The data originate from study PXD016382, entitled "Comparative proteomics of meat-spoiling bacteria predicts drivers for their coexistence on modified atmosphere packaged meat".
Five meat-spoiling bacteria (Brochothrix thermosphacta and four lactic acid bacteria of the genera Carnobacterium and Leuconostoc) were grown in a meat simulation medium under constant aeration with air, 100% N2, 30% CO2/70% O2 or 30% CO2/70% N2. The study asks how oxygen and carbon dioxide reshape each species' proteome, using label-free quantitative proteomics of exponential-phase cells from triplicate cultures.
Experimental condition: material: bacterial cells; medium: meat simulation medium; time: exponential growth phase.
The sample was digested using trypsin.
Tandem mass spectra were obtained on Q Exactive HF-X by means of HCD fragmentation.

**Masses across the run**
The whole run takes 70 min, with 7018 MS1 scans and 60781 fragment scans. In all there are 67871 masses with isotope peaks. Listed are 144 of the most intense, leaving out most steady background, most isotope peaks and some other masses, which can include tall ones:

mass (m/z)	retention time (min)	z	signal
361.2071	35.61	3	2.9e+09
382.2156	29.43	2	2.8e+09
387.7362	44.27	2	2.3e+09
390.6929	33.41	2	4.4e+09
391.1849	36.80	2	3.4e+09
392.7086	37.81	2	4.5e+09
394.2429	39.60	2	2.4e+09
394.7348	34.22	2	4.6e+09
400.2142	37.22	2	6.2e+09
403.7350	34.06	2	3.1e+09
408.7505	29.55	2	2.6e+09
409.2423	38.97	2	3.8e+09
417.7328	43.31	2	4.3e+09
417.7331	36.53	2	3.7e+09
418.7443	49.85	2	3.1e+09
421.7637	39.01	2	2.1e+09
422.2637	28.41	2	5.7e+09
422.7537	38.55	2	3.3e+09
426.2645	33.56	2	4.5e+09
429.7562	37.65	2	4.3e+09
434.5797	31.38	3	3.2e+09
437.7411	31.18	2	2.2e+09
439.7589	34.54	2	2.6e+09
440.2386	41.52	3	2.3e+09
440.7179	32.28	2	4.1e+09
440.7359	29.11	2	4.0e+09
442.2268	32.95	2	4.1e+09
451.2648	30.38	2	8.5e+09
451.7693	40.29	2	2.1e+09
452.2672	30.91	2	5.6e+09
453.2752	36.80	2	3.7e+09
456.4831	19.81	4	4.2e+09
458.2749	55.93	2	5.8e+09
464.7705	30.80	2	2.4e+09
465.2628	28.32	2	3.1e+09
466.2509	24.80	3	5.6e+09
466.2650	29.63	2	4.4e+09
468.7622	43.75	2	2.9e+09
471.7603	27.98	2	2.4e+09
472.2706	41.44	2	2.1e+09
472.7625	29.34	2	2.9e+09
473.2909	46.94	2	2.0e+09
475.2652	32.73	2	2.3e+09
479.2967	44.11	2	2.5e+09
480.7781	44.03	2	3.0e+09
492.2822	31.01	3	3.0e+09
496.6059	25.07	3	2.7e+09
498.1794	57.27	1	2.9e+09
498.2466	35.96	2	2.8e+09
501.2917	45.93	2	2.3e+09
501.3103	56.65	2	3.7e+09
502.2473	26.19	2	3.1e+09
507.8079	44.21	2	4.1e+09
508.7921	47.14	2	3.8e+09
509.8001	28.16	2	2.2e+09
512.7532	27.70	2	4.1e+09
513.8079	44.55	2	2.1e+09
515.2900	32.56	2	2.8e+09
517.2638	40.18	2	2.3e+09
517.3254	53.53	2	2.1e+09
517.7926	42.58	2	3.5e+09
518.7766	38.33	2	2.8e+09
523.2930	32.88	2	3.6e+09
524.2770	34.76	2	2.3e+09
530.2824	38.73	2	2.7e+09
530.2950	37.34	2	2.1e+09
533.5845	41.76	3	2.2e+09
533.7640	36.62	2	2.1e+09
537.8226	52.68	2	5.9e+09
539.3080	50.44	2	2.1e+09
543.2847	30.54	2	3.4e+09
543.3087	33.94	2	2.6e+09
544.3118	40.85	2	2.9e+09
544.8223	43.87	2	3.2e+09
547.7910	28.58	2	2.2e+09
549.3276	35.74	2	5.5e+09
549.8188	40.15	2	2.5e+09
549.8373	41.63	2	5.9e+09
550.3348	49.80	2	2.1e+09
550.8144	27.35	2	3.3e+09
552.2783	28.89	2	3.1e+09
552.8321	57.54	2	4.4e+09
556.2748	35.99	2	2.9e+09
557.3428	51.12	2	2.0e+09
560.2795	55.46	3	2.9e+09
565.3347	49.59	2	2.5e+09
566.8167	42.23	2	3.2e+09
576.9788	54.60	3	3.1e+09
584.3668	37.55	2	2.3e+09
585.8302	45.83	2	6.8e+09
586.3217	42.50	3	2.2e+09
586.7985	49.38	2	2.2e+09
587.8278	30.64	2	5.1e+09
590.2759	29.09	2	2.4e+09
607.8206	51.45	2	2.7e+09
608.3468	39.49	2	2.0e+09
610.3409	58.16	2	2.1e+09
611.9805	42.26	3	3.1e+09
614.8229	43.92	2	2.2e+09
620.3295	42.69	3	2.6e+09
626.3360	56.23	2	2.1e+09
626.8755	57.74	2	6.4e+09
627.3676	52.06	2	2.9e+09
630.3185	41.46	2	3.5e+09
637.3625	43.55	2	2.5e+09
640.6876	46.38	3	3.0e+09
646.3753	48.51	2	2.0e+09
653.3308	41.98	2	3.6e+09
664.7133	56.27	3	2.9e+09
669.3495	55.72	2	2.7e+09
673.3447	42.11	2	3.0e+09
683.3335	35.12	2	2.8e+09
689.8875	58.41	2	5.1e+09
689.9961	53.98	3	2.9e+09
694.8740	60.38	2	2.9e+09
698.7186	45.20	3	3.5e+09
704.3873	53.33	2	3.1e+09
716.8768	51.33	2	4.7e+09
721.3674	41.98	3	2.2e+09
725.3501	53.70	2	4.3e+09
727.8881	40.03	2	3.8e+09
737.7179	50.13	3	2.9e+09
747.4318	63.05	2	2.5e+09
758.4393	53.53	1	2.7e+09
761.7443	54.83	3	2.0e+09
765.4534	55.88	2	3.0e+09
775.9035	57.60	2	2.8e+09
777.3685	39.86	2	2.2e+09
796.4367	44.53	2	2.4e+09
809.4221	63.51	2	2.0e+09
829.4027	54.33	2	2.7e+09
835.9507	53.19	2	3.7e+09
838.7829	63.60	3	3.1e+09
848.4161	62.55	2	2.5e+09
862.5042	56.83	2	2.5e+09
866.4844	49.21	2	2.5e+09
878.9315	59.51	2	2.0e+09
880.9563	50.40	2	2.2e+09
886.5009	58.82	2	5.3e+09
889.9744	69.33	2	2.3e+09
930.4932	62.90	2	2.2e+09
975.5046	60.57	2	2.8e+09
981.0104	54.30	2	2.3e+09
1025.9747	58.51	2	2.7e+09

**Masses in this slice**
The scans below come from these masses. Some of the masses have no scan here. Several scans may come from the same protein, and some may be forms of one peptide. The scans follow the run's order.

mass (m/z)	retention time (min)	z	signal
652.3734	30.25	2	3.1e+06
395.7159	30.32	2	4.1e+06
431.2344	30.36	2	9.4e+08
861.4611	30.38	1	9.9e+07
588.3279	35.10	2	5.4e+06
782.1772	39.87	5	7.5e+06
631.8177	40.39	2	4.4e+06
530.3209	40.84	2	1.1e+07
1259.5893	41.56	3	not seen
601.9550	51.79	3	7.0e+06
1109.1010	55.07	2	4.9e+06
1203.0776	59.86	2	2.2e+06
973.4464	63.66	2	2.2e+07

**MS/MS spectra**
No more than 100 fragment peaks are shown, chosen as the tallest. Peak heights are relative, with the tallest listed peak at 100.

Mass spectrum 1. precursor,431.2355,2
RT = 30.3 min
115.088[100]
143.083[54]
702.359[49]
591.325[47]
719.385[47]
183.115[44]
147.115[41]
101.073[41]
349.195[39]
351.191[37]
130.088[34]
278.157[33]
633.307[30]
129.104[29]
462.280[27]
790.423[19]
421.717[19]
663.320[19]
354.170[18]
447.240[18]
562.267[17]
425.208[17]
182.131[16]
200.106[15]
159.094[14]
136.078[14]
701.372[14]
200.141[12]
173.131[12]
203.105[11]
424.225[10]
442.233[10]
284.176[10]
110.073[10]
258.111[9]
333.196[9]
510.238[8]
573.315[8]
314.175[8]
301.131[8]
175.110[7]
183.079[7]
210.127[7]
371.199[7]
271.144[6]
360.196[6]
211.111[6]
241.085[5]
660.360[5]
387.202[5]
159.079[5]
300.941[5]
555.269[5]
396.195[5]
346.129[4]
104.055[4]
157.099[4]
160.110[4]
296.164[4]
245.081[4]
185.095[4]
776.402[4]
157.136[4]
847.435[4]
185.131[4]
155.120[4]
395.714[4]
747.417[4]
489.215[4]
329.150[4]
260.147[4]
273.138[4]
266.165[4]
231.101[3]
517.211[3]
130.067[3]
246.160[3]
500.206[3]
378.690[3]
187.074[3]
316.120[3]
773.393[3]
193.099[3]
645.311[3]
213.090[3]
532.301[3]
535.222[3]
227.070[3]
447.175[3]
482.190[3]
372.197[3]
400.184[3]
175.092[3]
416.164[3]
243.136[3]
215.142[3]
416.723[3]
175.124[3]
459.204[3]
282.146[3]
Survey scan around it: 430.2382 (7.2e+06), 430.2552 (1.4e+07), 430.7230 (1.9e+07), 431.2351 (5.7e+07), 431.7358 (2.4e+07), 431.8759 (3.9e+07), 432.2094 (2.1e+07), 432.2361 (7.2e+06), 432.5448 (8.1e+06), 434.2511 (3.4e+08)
Hits:
  AAQELAMK - confident, 99%
Source protein: Chaperone protein DnaK (dnaK, A0AB35FWL2)
Peaks accounted for: {"115.088": "a2", "143.083": "b2", "702.359": "y6-NH3", "591.325": "y5", "719.385": "y6", "147.115": "y1", "101.073": "Imm-Q", "349.195": "y3", "351.191": "y6-H2O 2+", "130.088": "y1-NH3", "278.157": "y2", "129.104": "y1-H2O", "462.280": "y4", "790.423": "y7", "200.106": "internal AQ", "701.372": "y6-H2O", "442.233": "internal AQEL", "258.111": "internal QE", "573.315": "y5-H2O", "314.175": "internal ELA", "371.199": "internal QEL", "271.144": "b3", "360.196": "y6 2+", "387.202": "y7-NH3 2+", "104.055": "Imm-M", "296.164": "y5 2+", "157.136": "internal LA-CO", "185.131": "internal LA", "395.714": "y7 2+", "329.150": "internal AQE", "260.147": "y2-H2O", "773.393": "y7-NH3", "400.184": "b4", "243.136": "internal EL", "215.142": "internal EL-CO"}
Probably co-isolated: TTEDAITDYHK (3+, m/z 431.88): b2 203.105, y2 284.176, b4 447.175, y3 447.240, y4 562.267, y5 663.320, y6 776.402, y7 847.435

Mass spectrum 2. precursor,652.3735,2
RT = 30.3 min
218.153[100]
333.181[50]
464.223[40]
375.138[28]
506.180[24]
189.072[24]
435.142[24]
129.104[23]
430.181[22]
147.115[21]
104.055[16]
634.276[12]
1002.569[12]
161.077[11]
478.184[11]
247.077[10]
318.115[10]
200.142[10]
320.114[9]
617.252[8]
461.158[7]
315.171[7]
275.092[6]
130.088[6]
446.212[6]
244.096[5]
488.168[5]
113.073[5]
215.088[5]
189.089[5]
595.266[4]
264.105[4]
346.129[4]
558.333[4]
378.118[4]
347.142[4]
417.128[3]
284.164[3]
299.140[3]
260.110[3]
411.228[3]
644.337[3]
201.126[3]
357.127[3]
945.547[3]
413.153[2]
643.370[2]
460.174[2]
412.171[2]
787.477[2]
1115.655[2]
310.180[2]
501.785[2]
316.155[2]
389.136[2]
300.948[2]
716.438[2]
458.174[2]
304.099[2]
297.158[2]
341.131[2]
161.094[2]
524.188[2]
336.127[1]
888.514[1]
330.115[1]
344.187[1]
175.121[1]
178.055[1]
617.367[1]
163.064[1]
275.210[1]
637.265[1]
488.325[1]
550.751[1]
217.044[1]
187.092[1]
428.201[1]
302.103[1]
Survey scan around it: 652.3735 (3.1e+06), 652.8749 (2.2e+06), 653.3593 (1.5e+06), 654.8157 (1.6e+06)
Hits:
  TSIGGTAVENVKK - probable, 90%
Source protein: Argininosuccinate lyase (argH, A0AB35FWX6)
Peaks accounted for: {"129.104": "y1-H2O", "147.115": "y1", "1002.569": "y10", "130.088": "y1-NH3", "189.089": "b2", "558.333": "y11 2+", "284.164": "b3-H2O", "945.547": "y9", "643.370": "precursor-H2O 2+", "787.477": "y7", "1115.655": "y11", "501.785": "y10 2+", "716.438": "y6", "161.094": "a2", "617.367": "y5", "275.210": "y2", "488.325": "y4"}

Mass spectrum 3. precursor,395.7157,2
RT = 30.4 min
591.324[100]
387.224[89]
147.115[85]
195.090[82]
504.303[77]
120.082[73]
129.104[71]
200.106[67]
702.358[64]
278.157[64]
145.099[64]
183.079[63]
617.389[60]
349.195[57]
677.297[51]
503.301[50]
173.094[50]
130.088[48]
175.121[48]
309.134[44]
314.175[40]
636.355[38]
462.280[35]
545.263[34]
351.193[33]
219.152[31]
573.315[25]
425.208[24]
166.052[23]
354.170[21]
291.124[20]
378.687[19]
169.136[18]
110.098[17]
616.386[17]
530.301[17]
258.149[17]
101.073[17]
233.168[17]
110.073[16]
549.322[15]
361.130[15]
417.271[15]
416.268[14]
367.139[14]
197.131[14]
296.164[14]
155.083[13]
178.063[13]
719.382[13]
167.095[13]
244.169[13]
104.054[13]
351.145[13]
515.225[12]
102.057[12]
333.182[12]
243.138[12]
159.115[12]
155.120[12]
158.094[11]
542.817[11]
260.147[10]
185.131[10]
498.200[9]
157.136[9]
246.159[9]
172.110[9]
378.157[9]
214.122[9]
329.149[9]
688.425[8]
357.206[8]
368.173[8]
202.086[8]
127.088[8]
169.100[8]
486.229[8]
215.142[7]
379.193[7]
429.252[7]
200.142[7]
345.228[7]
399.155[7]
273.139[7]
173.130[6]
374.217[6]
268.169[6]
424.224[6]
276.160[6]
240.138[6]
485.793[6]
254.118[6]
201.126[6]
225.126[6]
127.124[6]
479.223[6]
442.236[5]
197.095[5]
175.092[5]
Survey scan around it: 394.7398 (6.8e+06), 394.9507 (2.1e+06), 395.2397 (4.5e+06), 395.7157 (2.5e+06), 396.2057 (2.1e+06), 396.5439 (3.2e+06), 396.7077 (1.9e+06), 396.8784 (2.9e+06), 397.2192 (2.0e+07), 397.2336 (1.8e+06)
Compared with scan 1, the neutral mass is about 71.04 Da lighter. The peaks in common include scan 1's y1, y2, y3, y4, y5, y5 2+ and y6. Shifted by that mass: scan 1's b3 to 200.106 (b2 here), b4 to 329.149 (b3 here).
Hits:
  AQELAMK - confident, 99%
Source protein: Chaperone protein DnaK (dnaK, A0AB35FWL2)
Peaks accounted for: {"591.324": "y5", "147.115": "y1", "129.104": "y1-H2O", "200.106": "b2", "702.358": "y6-NH3", "278.157": "y2", "183.079": "b2-NH3", "349.195": "y3", "130.088": "y1-NH3", "314.175": "internal ELA", "462.280": "y4", "351.193": "y6-H2O 2+", "573.315": "y5-H2O", "425.208": "b4-NH3", "101.073": "Imm-Q", "296.164": "y5 2+", "719.382": "y6", "104.054": "Imm-M", "102.057": "Imm-E", "260.147": "y2-H2O", "172.110": "a2", "329.149": "b3", "424.224": "b4-H2O", "442.236": "b4"}

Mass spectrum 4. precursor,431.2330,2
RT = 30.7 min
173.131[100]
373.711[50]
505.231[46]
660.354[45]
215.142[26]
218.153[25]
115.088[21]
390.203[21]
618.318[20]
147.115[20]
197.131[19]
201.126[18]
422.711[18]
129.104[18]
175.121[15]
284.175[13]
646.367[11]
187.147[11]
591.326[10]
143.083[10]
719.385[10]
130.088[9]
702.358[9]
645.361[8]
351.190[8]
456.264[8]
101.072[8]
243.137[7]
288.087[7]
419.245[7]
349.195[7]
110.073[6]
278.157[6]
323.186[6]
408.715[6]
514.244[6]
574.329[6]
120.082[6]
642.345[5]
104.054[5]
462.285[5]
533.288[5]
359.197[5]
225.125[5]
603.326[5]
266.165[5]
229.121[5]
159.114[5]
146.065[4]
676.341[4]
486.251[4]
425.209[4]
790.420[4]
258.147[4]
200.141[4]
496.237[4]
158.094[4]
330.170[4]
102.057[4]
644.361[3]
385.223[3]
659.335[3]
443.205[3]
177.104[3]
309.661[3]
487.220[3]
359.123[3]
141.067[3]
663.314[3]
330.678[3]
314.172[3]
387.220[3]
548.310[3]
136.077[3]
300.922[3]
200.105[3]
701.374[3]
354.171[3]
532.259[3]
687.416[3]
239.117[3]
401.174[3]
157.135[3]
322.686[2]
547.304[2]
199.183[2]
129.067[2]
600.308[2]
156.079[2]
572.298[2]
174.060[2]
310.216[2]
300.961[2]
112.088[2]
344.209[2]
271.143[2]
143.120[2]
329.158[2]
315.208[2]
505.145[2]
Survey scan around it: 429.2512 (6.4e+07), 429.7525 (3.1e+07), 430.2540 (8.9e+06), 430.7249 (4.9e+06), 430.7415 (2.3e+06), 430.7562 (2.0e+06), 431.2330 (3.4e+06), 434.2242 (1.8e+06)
Same precursor as scan 1 and at about the same time. Shared peaks include that scan's b3, y1, y2, y3, y4, y5, y6 and y7.
Hits:
  AAQELAMK - confident, 99%
Source protein: Chaperone protein DnaK (dnaK, A0AB35FWL2)
Peaks accounted for: {"115.088": "a2", "147.115": "y1", "129.104": "y1-H2O", "591.326": "y5", "143.083": "b2", "719.385": "y6", "130.088": "y1-NH3", "702.358": "y6-NH3", "351.190": "y6-H2O 2+", "101.072": "Imm-Q", "349.195": "y3", "278.157": "y2", "104.054": "Imm-M", "462.285": "y4", "790.420": "y7", "102.057": "Imm-E", "701.374": "y6-H2O", "271.143": "b3"}

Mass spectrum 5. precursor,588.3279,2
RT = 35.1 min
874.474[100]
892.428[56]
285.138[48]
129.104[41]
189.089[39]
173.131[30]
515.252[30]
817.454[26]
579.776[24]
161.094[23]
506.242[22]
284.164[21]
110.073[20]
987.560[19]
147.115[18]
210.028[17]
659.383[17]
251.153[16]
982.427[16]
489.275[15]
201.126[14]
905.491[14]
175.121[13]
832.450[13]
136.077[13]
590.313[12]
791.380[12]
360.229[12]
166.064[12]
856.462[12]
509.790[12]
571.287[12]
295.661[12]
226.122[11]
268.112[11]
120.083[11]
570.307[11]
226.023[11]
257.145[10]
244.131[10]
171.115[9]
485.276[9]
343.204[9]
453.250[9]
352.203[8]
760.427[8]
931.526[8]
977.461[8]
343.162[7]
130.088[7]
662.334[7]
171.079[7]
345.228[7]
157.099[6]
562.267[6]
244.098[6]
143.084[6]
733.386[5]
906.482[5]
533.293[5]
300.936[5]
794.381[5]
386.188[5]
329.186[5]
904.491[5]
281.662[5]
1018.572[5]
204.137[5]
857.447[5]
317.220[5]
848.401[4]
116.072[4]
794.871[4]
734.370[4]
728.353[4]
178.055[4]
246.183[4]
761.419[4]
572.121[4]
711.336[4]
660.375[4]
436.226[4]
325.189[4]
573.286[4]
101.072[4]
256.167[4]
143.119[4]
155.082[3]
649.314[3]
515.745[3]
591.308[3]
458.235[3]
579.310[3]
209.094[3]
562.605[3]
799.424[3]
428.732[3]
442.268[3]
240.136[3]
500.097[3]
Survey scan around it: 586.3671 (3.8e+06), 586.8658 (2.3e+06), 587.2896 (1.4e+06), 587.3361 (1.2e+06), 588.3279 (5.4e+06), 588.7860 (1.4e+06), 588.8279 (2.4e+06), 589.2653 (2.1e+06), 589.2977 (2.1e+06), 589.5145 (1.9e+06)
Against scan 2, this peptide measures about 128.09 Da lighter. The peaks in common include that scan's b2 and y1. Shifted by that mass: that scan's y4 to 360.229 (y3 here), y5 to 489.275 (y4 here), y7 to 659.383 (y6 here), y9 to 817.454 (y8 here), y10 to 874.474 (y9 here).
Hits:
  TSIGGTAVENVK - probable, 90%
Source protein: Argininosuccinate lyase (argH, A0AB35FWX6)
Peaks accounted for: {"874.474": "y9", "129.104": "y1-H2O", "189.089": "b2", "817.454": "y8", "161.094": "a2", "284.164": "b3-H2O", "987.560": "y10", "147.115": "y1", "659.383": "y6", "489.275": "y4", "360.229": "y3", "856.462": "y9-H2O", "485.276": "y10-H2O 2+", "343.204": "y3-NH3", "760.427": "y7", "130.088": "y1-NH3", "171.079": "b2-H2O", "329.186": "internal IGGT", "857.447": "y9-NH3", "246.183": "y2", "428.732": "y9-H2O 2+"}

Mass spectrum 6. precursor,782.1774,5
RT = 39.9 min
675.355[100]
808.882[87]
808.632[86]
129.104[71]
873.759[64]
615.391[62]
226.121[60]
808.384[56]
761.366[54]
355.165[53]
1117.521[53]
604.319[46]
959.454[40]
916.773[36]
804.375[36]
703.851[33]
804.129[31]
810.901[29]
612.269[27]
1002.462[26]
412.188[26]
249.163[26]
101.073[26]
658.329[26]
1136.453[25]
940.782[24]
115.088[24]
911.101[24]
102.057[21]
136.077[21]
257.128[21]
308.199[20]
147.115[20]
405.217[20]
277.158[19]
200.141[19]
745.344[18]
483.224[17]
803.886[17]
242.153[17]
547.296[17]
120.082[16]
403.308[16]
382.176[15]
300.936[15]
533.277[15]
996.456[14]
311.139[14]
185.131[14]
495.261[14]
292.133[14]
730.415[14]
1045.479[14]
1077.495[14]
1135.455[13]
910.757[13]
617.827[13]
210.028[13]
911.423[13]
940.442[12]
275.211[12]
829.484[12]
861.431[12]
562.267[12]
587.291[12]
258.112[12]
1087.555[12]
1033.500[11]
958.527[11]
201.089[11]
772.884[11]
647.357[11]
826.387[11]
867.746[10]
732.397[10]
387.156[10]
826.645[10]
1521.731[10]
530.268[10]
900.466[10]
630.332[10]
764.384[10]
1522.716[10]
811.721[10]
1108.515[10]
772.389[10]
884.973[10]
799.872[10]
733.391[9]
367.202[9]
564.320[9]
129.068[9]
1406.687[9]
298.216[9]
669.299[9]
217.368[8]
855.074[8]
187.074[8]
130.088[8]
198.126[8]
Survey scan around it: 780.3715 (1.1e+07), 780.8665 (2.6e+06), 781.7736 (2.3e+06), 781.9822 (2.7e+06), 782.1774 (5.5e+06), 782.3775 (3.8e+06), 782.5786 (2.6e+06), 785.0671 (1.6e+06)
Hits:
  LYQQAAPQEGAEGEAKPADDNTVDGDFEEVDPDKKK at M+2 - confident, 98%
Source protein: Chaperone protein DnaK (dnaK, A0AB35FWL2)
Peaks accounted for: {"675.355": "b6", "129.104": "y1-H2O", "873.759": "y24 3+", "615.391": "y5", "761.366": "y13 2+", "355.165": "internal PQE", "1117.521": "y20 2+", "604.319": "b5", "959.454": "y27 3+", "916.773": "y25 3+", "703.851": "y12 2+", "810.901": "y14 2+", "612.269": "internal PQEGAE", "1002.462": "y28 3+", "412.188": "internal PQEG", "249.163": "a2", "101.073": "Imm-Q", "658.329": "b6-NH3", "940.782": "y26 3+ iso1", "102.057": "Imm-E", "136.077": "Imm-Y", "308.199": "y5 2+", "147.115": "y1", "405.217": "b3", "277.158": "b2", "745.344": "y20 3+", "483.224": "internal PQEGA", "120.082": "Imm-F", "403.308": "y3", "533.277": "b4", "730.415": "y6", "1077.495": "y30 3+", "617.827": "y10 2+", "940.442": "y26 3+", "275.211": "y2", "829.484": "y7", "861.431": "y15 2+", "587.291": "b5-NH3", "258.112": "internal EGA", "958.527": "y8", "647.357": "a6", "387.156": "internal EGAE", "1521.731": "y13", "900.466": "b8", "811.721": "y22 3+", "1108.515": "y20-H2O 2+", "1406.687": "y12", "130.088": "y1-NH3"}

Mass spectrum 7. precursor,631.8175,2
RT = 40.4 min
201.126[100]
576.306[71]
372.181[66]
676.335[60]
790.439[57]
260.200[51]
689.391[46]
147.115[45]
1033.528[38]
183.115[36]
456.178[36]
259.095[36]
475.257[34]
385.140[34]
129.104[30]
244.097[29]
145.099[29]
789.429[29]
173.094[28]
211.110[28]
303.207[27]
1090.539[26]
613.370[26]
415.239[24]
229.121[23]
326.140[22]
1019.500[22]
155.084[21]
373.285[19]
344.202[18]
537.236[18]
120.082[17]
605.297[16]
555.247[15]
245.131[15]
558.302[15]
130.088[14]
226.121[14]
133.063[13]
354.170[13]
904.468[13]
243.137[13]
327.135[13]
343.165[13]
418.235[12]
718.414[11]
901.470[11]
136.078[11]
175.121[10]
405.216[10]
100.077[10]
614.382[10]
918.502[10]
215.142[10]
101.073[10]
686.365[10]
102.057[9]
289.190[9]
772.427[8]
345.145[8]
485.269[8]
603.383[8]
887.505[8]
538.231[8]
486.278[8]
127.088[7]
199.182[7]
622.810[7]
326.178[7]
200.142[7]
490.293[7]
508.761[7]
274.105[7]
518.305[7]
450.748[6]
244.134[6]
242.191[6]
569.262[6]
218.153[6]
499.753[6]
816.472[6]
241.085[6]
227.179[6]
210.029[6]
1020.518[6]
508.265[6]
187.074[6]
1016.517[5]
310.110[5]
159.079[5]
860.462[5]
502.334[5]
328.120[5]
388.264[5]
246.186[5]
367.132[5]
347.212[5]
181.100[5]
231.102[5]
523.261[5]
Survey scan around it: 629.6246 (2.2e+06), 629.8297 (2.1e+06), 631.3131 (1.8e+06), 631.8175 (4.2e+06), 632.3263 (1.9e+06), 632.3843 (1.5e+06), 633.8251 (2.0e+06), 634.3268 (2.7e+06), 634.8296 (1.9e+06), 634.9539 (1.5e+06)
Hits:
  ATADDADLTELK - confident, 99%
Source protein: Chaperone protein DnaK (dnaK, A0AB35FWL2)
Peaks accounted for: {"260.200": "y2", "147.115": "y1", "456.178": "b5-H2O", "129.104": "y1-H2O", "145.099": "a2", "173.094": "b2", "1090.539": "y10", "1019.500": "y9", "155.084": "b2-H2O", "130.088": "y1-NH3", "226.121": "b3-H2O", "904.468": "y8", "718.414": "y6", "102.057": "Imm-E", "603.383": "y5", "622.810": "precursor-H2O 2+", "490.293": "y4", "244.134": "b3", "242.191": "y2-H2O"}

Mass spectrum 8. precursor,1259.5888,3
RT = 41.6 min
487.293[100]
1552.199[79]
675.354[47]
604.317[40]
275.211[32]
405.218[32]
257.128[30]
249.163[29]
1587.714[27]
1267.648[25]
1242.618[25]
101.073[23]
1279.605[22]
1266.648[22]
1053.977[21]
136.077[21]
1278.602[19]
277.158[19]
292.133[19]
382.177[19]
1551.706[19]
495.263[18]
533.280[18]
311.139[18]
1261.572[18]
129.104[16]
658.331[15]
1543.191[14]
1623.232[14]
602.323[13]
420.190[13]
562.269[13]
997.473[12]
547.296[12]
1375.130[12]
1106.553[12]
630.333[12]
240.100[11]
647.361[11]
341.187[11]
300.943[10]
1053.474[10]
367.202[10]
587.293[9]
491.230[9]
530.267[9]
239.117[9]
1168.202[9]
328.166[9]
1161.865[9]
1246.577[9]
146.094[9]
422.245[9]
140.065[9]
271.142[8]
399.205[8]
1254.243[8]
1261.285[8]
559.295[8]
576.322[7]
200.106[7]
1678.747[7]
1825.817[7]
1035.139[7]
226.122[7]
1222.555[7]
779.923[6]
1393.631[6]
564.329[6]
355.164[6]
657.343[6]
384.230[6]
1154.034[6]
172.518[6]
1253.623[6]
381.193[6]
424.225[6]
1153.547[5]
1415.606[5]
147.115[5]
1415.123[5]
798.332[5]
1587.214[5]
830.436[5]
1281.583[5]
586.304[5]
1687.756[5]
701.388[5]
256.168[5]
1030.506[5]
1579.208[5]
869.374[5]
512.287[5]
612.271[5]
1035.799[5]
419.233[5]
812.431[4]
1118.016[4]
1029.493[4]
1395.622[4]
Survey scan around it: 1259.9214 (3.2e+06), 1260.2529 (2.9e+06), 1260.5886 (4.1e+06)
Hits:
  LYQQAAPQEGAEGEAKPADDNTVDGDFEEVDPDKK - probable, 90%
Source protein: Chaperone protein DnaK (dnaK, A0AB35FWL2)
Peaks accounted for: {"487.293": "y4", "675.354": "b6", "604.317": "b5", "275.211": "y2", "405.218": "b3", "249.163": "a2", "101.073": "Imm-Q", "1279.605": "y11 iso1", "1053.977": "y19 2+ iso1", "136.077": "Imm-Y", "1278.602": "y11", "277.158": "b2", "1551.706": "y29 2+", "533.280": "b4", "1261.572": "y11-NH3", "129.104": "y1-H2O", "658.331": "b6-NH3", "1543.191": "y29-NH3 2+", "602.323": "y5", "420.190": "internal YQQ", "1106.553": "y9", "647.361": "a6", "341.187": "internal PDK", "1053.474": "y19 2+", "587.293": "b5-NH3", "491.230": "internal YQQA", "328.166": "internal QQA", "271.142": "internal QAA", "399.205": "internal QQAA", "576.322": "a5", "1393.631": "y12", "355.164": "internal PQE", "657.343": "b6-H2O", "147.115": "y1", "1587.214": "y30 2+", "830.436": "y7", "586.304": "b5-H2O", "701.388": "y6", "1579.208": "b30-H2O 2+", "612.271": "internal PQEGAE", "812.431": "y7-H2O"}

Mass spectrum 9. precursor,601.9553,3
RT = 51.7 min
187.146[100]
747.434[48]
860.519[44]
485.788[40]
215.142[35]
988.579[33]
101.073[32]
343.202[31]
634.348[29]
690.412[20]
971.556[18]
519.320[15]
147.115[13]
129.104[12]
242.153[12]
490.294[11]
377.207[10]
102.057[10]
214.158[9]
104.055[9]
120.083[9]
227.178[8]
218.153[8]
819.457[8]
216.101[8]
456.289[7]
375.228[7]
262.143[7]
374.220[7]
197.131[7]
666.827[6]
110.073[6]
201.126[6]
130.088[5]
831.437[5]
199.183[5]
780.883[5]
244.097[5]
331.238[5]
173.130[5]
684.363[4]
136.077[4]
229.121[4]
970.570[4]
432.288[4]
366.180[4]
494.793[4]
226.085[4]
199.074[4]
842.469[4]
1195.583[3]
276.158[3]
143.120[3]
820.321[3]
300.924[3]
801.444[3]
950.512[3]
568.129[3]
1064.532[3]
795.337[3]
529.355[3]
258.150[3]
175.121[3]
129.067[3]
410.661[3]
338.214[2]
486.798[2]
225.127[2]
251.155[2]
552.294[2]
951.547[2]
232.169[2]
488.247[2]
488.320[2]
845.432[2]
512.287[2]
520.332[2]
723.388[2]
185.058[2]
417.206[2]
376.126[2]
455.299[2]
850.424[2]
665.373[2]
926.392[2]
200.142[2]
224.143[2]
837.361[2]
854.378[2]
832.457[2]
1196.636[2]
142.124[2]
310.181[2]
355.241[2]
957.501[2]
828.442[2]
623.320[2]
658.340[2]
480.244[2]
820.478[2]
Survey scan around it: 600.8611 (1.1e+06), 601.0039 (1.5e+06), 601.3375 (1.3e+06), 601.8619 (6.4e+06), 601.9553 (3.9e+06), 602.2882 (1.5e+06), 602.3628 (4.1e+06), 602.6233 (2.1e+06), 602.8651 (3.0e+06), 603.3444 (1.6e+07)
Hits:
  NEDIHMNMESLLTEK - confident, 99%
Source protein: Argininosuccinate lyase (argH, A0AB35FWX6)
Peaks accounted for: {"690.412": "y6", "147.115": "y1", "129.104": "y1-H2O", "490.294": "y4", "377.207": "y3", "102.057": "Imm-E", "104.055": "Imm-M", "819.457": "y7", "216.101": "a2", "666.827": "y11 2+", "110.073": "Imm-H", "130.088": "y1-NH3", "780.883": "y13 2+", "244.097": "b2", "226.085": "b2-H2O", "1195.583": "y10", "276.158": "y2", "801.444": "y7-H2O", "258.150": "y2-H2O"}

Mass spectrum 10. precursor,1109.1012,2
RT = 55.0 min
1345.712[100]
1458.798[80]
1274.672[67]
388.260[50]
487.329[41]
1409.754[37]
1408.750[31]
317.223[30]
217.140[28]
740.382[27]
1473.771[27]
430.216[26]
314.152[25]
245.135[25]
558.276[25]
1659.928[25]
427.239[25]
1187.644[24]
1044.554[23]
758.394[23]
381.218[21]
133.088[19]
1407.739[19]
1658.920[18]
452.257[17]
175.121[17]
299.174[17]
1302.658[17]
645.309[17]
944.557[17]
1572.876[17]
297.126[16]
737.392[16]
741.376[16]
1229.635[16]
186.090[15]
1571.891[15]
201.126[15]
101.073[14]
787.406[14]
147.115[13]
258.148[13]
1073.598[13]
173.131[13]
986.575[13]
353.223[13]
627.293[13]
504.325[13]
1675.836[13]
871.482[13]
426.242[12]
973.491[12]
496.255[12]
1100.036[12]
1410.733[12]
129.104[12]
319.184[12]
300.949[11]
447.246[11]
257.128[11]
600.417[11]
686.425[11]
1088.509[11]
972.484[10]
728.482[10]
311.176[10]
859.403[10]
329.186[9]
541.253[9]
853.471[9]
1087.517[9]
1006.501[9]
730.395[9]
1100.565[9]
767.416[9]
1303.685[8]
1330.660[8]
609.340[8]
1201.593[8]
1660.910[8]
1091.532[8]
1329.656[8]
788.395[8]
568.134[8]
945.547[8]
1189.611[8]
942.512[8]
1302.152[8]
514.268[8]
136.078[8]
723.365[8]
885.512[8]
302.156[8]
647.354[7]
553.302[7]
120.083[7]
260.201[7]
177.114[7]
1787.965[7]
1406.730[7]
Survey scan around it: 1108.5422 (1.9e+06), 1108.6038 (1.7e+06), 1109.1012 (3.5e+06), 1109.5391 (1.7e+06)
Hits:
  MLGQQSIIASNESEQIVAGLK at M+1 - confident, 99%
Source protein: Argininosuccinate lyase (argH, A0AB35FWX6)
Peaks accounted for: {"1345.712": "y13", "1458.798": "y14", "1274.672": "y12", "388.260": "y4", "487.329": "y5", "317.223": "y3", "217.140": "a2", "740.382": "b7-H2O", "430.216": "b4", "314.152": "internal GQQ", "245.135": "b2", "558.276": "b5", "1659.928": "y16 iso1", "1187.644": "y11", "758.394": "b7", "1658.920": "y16", "299.174": "internal LGQ", "645.309": "b6", "944.557": "y9", "741.376": "b7-NH3", "186.090": "internal GQ", "1571.891": "y15", "201.126": "internal SI", "101.073": "Imm-Q", "147.115": "y1", "1073.598": "y10", "173.131": "internal SI-CO", "627.293": "b6-H2O", "871.482": "b8", "129.104": "y1-H2O", "257.128": "internal QQ", "600.417": "y6", "728.482": "y7", "311.176": "internal QSI-H2O", "329.186": "internal QSI", "541.253": "b5-NH3", "853.471": "b8-H2O", "942.512": "b9", "302.156": "b3", "260.201": "y2"}

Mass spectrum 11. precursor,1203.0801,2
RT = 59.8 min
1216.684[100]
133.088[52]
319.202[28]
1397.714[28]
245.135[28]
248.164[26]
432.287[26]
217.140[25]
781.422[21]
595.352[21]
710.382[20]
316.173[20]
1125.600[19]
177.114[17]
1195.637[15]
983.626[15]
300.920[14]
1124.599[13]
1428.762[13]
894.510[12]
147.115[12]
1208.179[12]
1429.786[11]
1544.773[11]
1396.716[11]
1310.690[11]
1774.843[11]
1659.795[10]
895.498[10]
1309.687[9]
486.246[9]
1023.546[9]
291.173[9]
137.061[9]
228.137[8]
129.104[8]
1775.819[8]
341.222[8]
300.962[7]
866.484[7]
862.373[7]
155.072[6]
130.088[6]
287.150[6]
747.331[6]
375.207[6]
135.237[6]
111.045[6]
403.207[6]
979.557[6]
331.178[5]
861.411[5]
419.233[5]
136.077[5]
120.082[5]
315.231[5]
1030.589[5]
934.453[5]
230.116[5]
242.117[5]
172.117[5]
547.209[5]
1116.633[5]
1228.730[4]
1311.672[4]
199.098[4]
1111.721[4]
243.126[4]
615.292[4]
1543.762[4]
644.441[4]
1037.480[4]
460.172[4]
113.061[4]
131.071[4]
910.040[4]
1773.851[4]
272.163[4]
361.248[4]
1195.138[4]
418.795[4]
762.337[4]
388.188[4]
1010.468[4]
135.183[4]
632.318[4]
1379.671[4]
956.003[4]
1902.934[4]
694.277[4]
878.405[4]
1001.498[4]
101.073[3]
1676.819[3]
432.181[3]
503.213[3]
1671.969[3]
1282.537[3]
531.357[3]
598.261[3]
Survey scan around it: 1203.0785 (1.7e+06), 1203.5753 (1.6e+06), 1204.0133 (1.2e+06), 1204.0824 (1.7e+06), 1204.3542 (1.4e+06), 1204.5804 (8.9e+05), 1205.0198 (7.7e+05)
Hits:
  MLASTQDDFSNATELADYLATK - confident, 99%
Source protein: Argininosuccinate lyase (argH, A0AB35FWX6)
Peaks accounted for: {"319.202": "y3", "245.135": "b2", "248.164": "y2", "432.287": "y4", "217.140": "a2", "781.422": "y7", "595.352": "y5", "710.382": "y6", "316.173": "b3", "1195.637": "y11", "1124.599": "y10", "894.510": "y8", "147.115": "y1", "1396.716": "y13", "1310.690": "y12 iso1", "1309.687": "y12", "486.246": "b5-H2O", "1023.546": "y9", "129.104": "y1-H2O", "862.373": "b8", "130.088": "y1-NH3", "403.207": "b4", "136.077": "Imm-Y", "120.082": "Imm-F", "615.292": "b6-NH3", "460.172": "internal TQDD", "1773.851": "y16", "272.163": "internal LAS", "388.188": "internal ASTQ", "632.318": "b6", "1379.671": "y13-NH3", "101.073": "Imm-Q", "432.181": "internal STQD"}

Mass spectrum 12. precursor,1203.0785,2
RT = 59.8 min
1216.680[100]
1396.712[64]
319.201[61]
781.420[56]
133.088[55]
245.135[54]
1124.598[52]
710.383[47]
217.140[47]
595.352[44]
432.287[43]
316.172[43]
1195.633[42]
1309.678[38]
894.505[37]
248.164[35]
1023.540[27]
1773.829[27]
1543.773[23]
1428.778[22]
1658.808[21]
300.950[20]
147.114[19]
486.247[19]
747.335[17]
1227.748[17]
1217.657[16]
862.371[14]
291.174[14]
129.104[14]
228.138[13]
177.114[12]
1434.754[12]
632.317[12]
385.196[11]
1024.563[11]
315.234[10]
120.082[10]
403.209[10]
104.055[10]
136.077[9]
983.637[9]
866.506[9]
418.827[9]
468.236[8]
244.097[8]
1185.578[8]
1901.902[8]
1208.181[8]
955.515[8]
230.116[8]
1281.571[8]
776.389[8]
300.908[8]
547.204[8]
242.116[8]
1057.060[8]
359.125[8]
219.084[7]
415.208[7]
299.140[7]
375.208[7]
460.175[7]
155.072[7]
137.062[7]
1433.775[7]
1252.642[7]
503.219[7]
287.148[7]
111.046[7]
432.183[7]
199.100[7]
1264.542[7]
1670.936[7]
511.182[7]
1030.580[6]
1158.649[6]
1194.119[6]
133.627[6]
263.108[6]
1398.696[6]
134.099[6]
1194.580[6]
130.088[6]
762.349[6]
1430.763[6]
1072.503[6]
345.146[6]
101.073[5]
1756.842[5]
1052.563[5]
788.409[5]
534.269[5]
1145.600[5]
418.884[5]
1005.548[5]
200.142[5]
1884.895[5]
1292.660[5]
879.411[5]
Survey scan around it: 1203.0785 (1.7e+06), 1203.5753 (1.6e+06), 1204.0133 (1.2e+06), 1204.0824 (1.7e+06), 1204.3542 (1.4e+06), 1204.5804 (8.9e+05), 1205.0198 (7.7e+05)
The same precursor as scan 11 and at about the same time. Recurring here: scan 11's y7, y8, y9, y10, y11, y12, y13 and y16.
Hits:
  MLASTQDDFSNATELADYLATK - confident, 99%
Source protein: Argininosuccinate lyase (argH, A0AB35FWX6)
Peaks accounted for: {"1396.712": "y13", "319.201": "y3", "781.420": "y7", "245.135": "b2", "1124.598": "y10", "710.383": "y6", "217.140": "a2", "595.352": "y5", "432.287": "y4", "316.172": "b3", "1195.633": "y11", "1309.678": "y12", "894.505": "y8", "248.164": "y2", "1023.540": "y9", "1773.829": "y16", "1543.773": "y14", "1658.808": "y15", "147.114": "y1", "486.247": "b5-H2O", "862.371": "b8", "129.104": "y1-H2O", "632.317": "b6", "385.196": "b4-H2O", "120.082": "Imm-F", "403.209": "b4", "104.055": "Imm-M", "136.077": "Imm-Y", "244.097": "internal QD", "1901.902": "y17", "230.116": "internal TQ", "359.125": "internal QDD", "375.208": "a4", "460.175": "internal TQDD", "263.108": "internal DF", "130.088": "y1-NH3", "1072.503": "y20-NH3 2+", "345.146": "internal TQD", "101.073": "Imm-Q", "1292.660": "y12-NH3"}

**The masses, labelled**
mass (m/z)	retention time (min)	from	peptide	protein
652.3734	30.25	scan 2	TSIGGTAVENVKK	argH
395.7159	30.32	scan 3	AQELAMK	dnaK
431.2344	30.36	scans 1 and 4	AAQELAMK	dnaK
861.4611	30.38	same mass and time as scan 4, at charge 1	AAQELAMK	dnaK
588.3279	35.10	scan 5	TSIGGTAVENVK	argH
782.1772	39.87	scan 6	LYQQAAPQEGAEGEAKPADDNTVDGDFEEVDPDKKK at M+2	dnaK
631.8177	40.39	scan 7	ATADDADLTELK	dnaK
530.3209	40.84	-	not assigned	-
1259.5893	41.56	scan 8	LYQQAAPQEGAEGEAKPADDNTVDGDFEEVDPDKK	dnaK
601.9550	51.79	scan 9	NEDIHMNMESLLTEK	argH
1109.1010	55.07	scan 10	MLGQQSIIASNESEQIVAGLK at M+1	argH
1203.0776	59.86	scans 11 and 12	MLASTQDDFSNATELADYLATK	argH
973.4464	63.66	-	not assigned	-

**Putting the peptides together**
- Scans 1, 3, 4, 6, 7 and 8: 5 peptides of Chaperone protein DnaK (dnaK, A0AB35FWL2). These scans cover residues 550-561 and 570-613 of its 614 residues.
- Scans 2, 5, 9, 10, 11 and 12: 5 peptides of Argininosuccinate lyase (argH, A0AB35FWX6). These scans cover residues 46-66, 83-97, 358-379 and 437-449 of its 461 residues.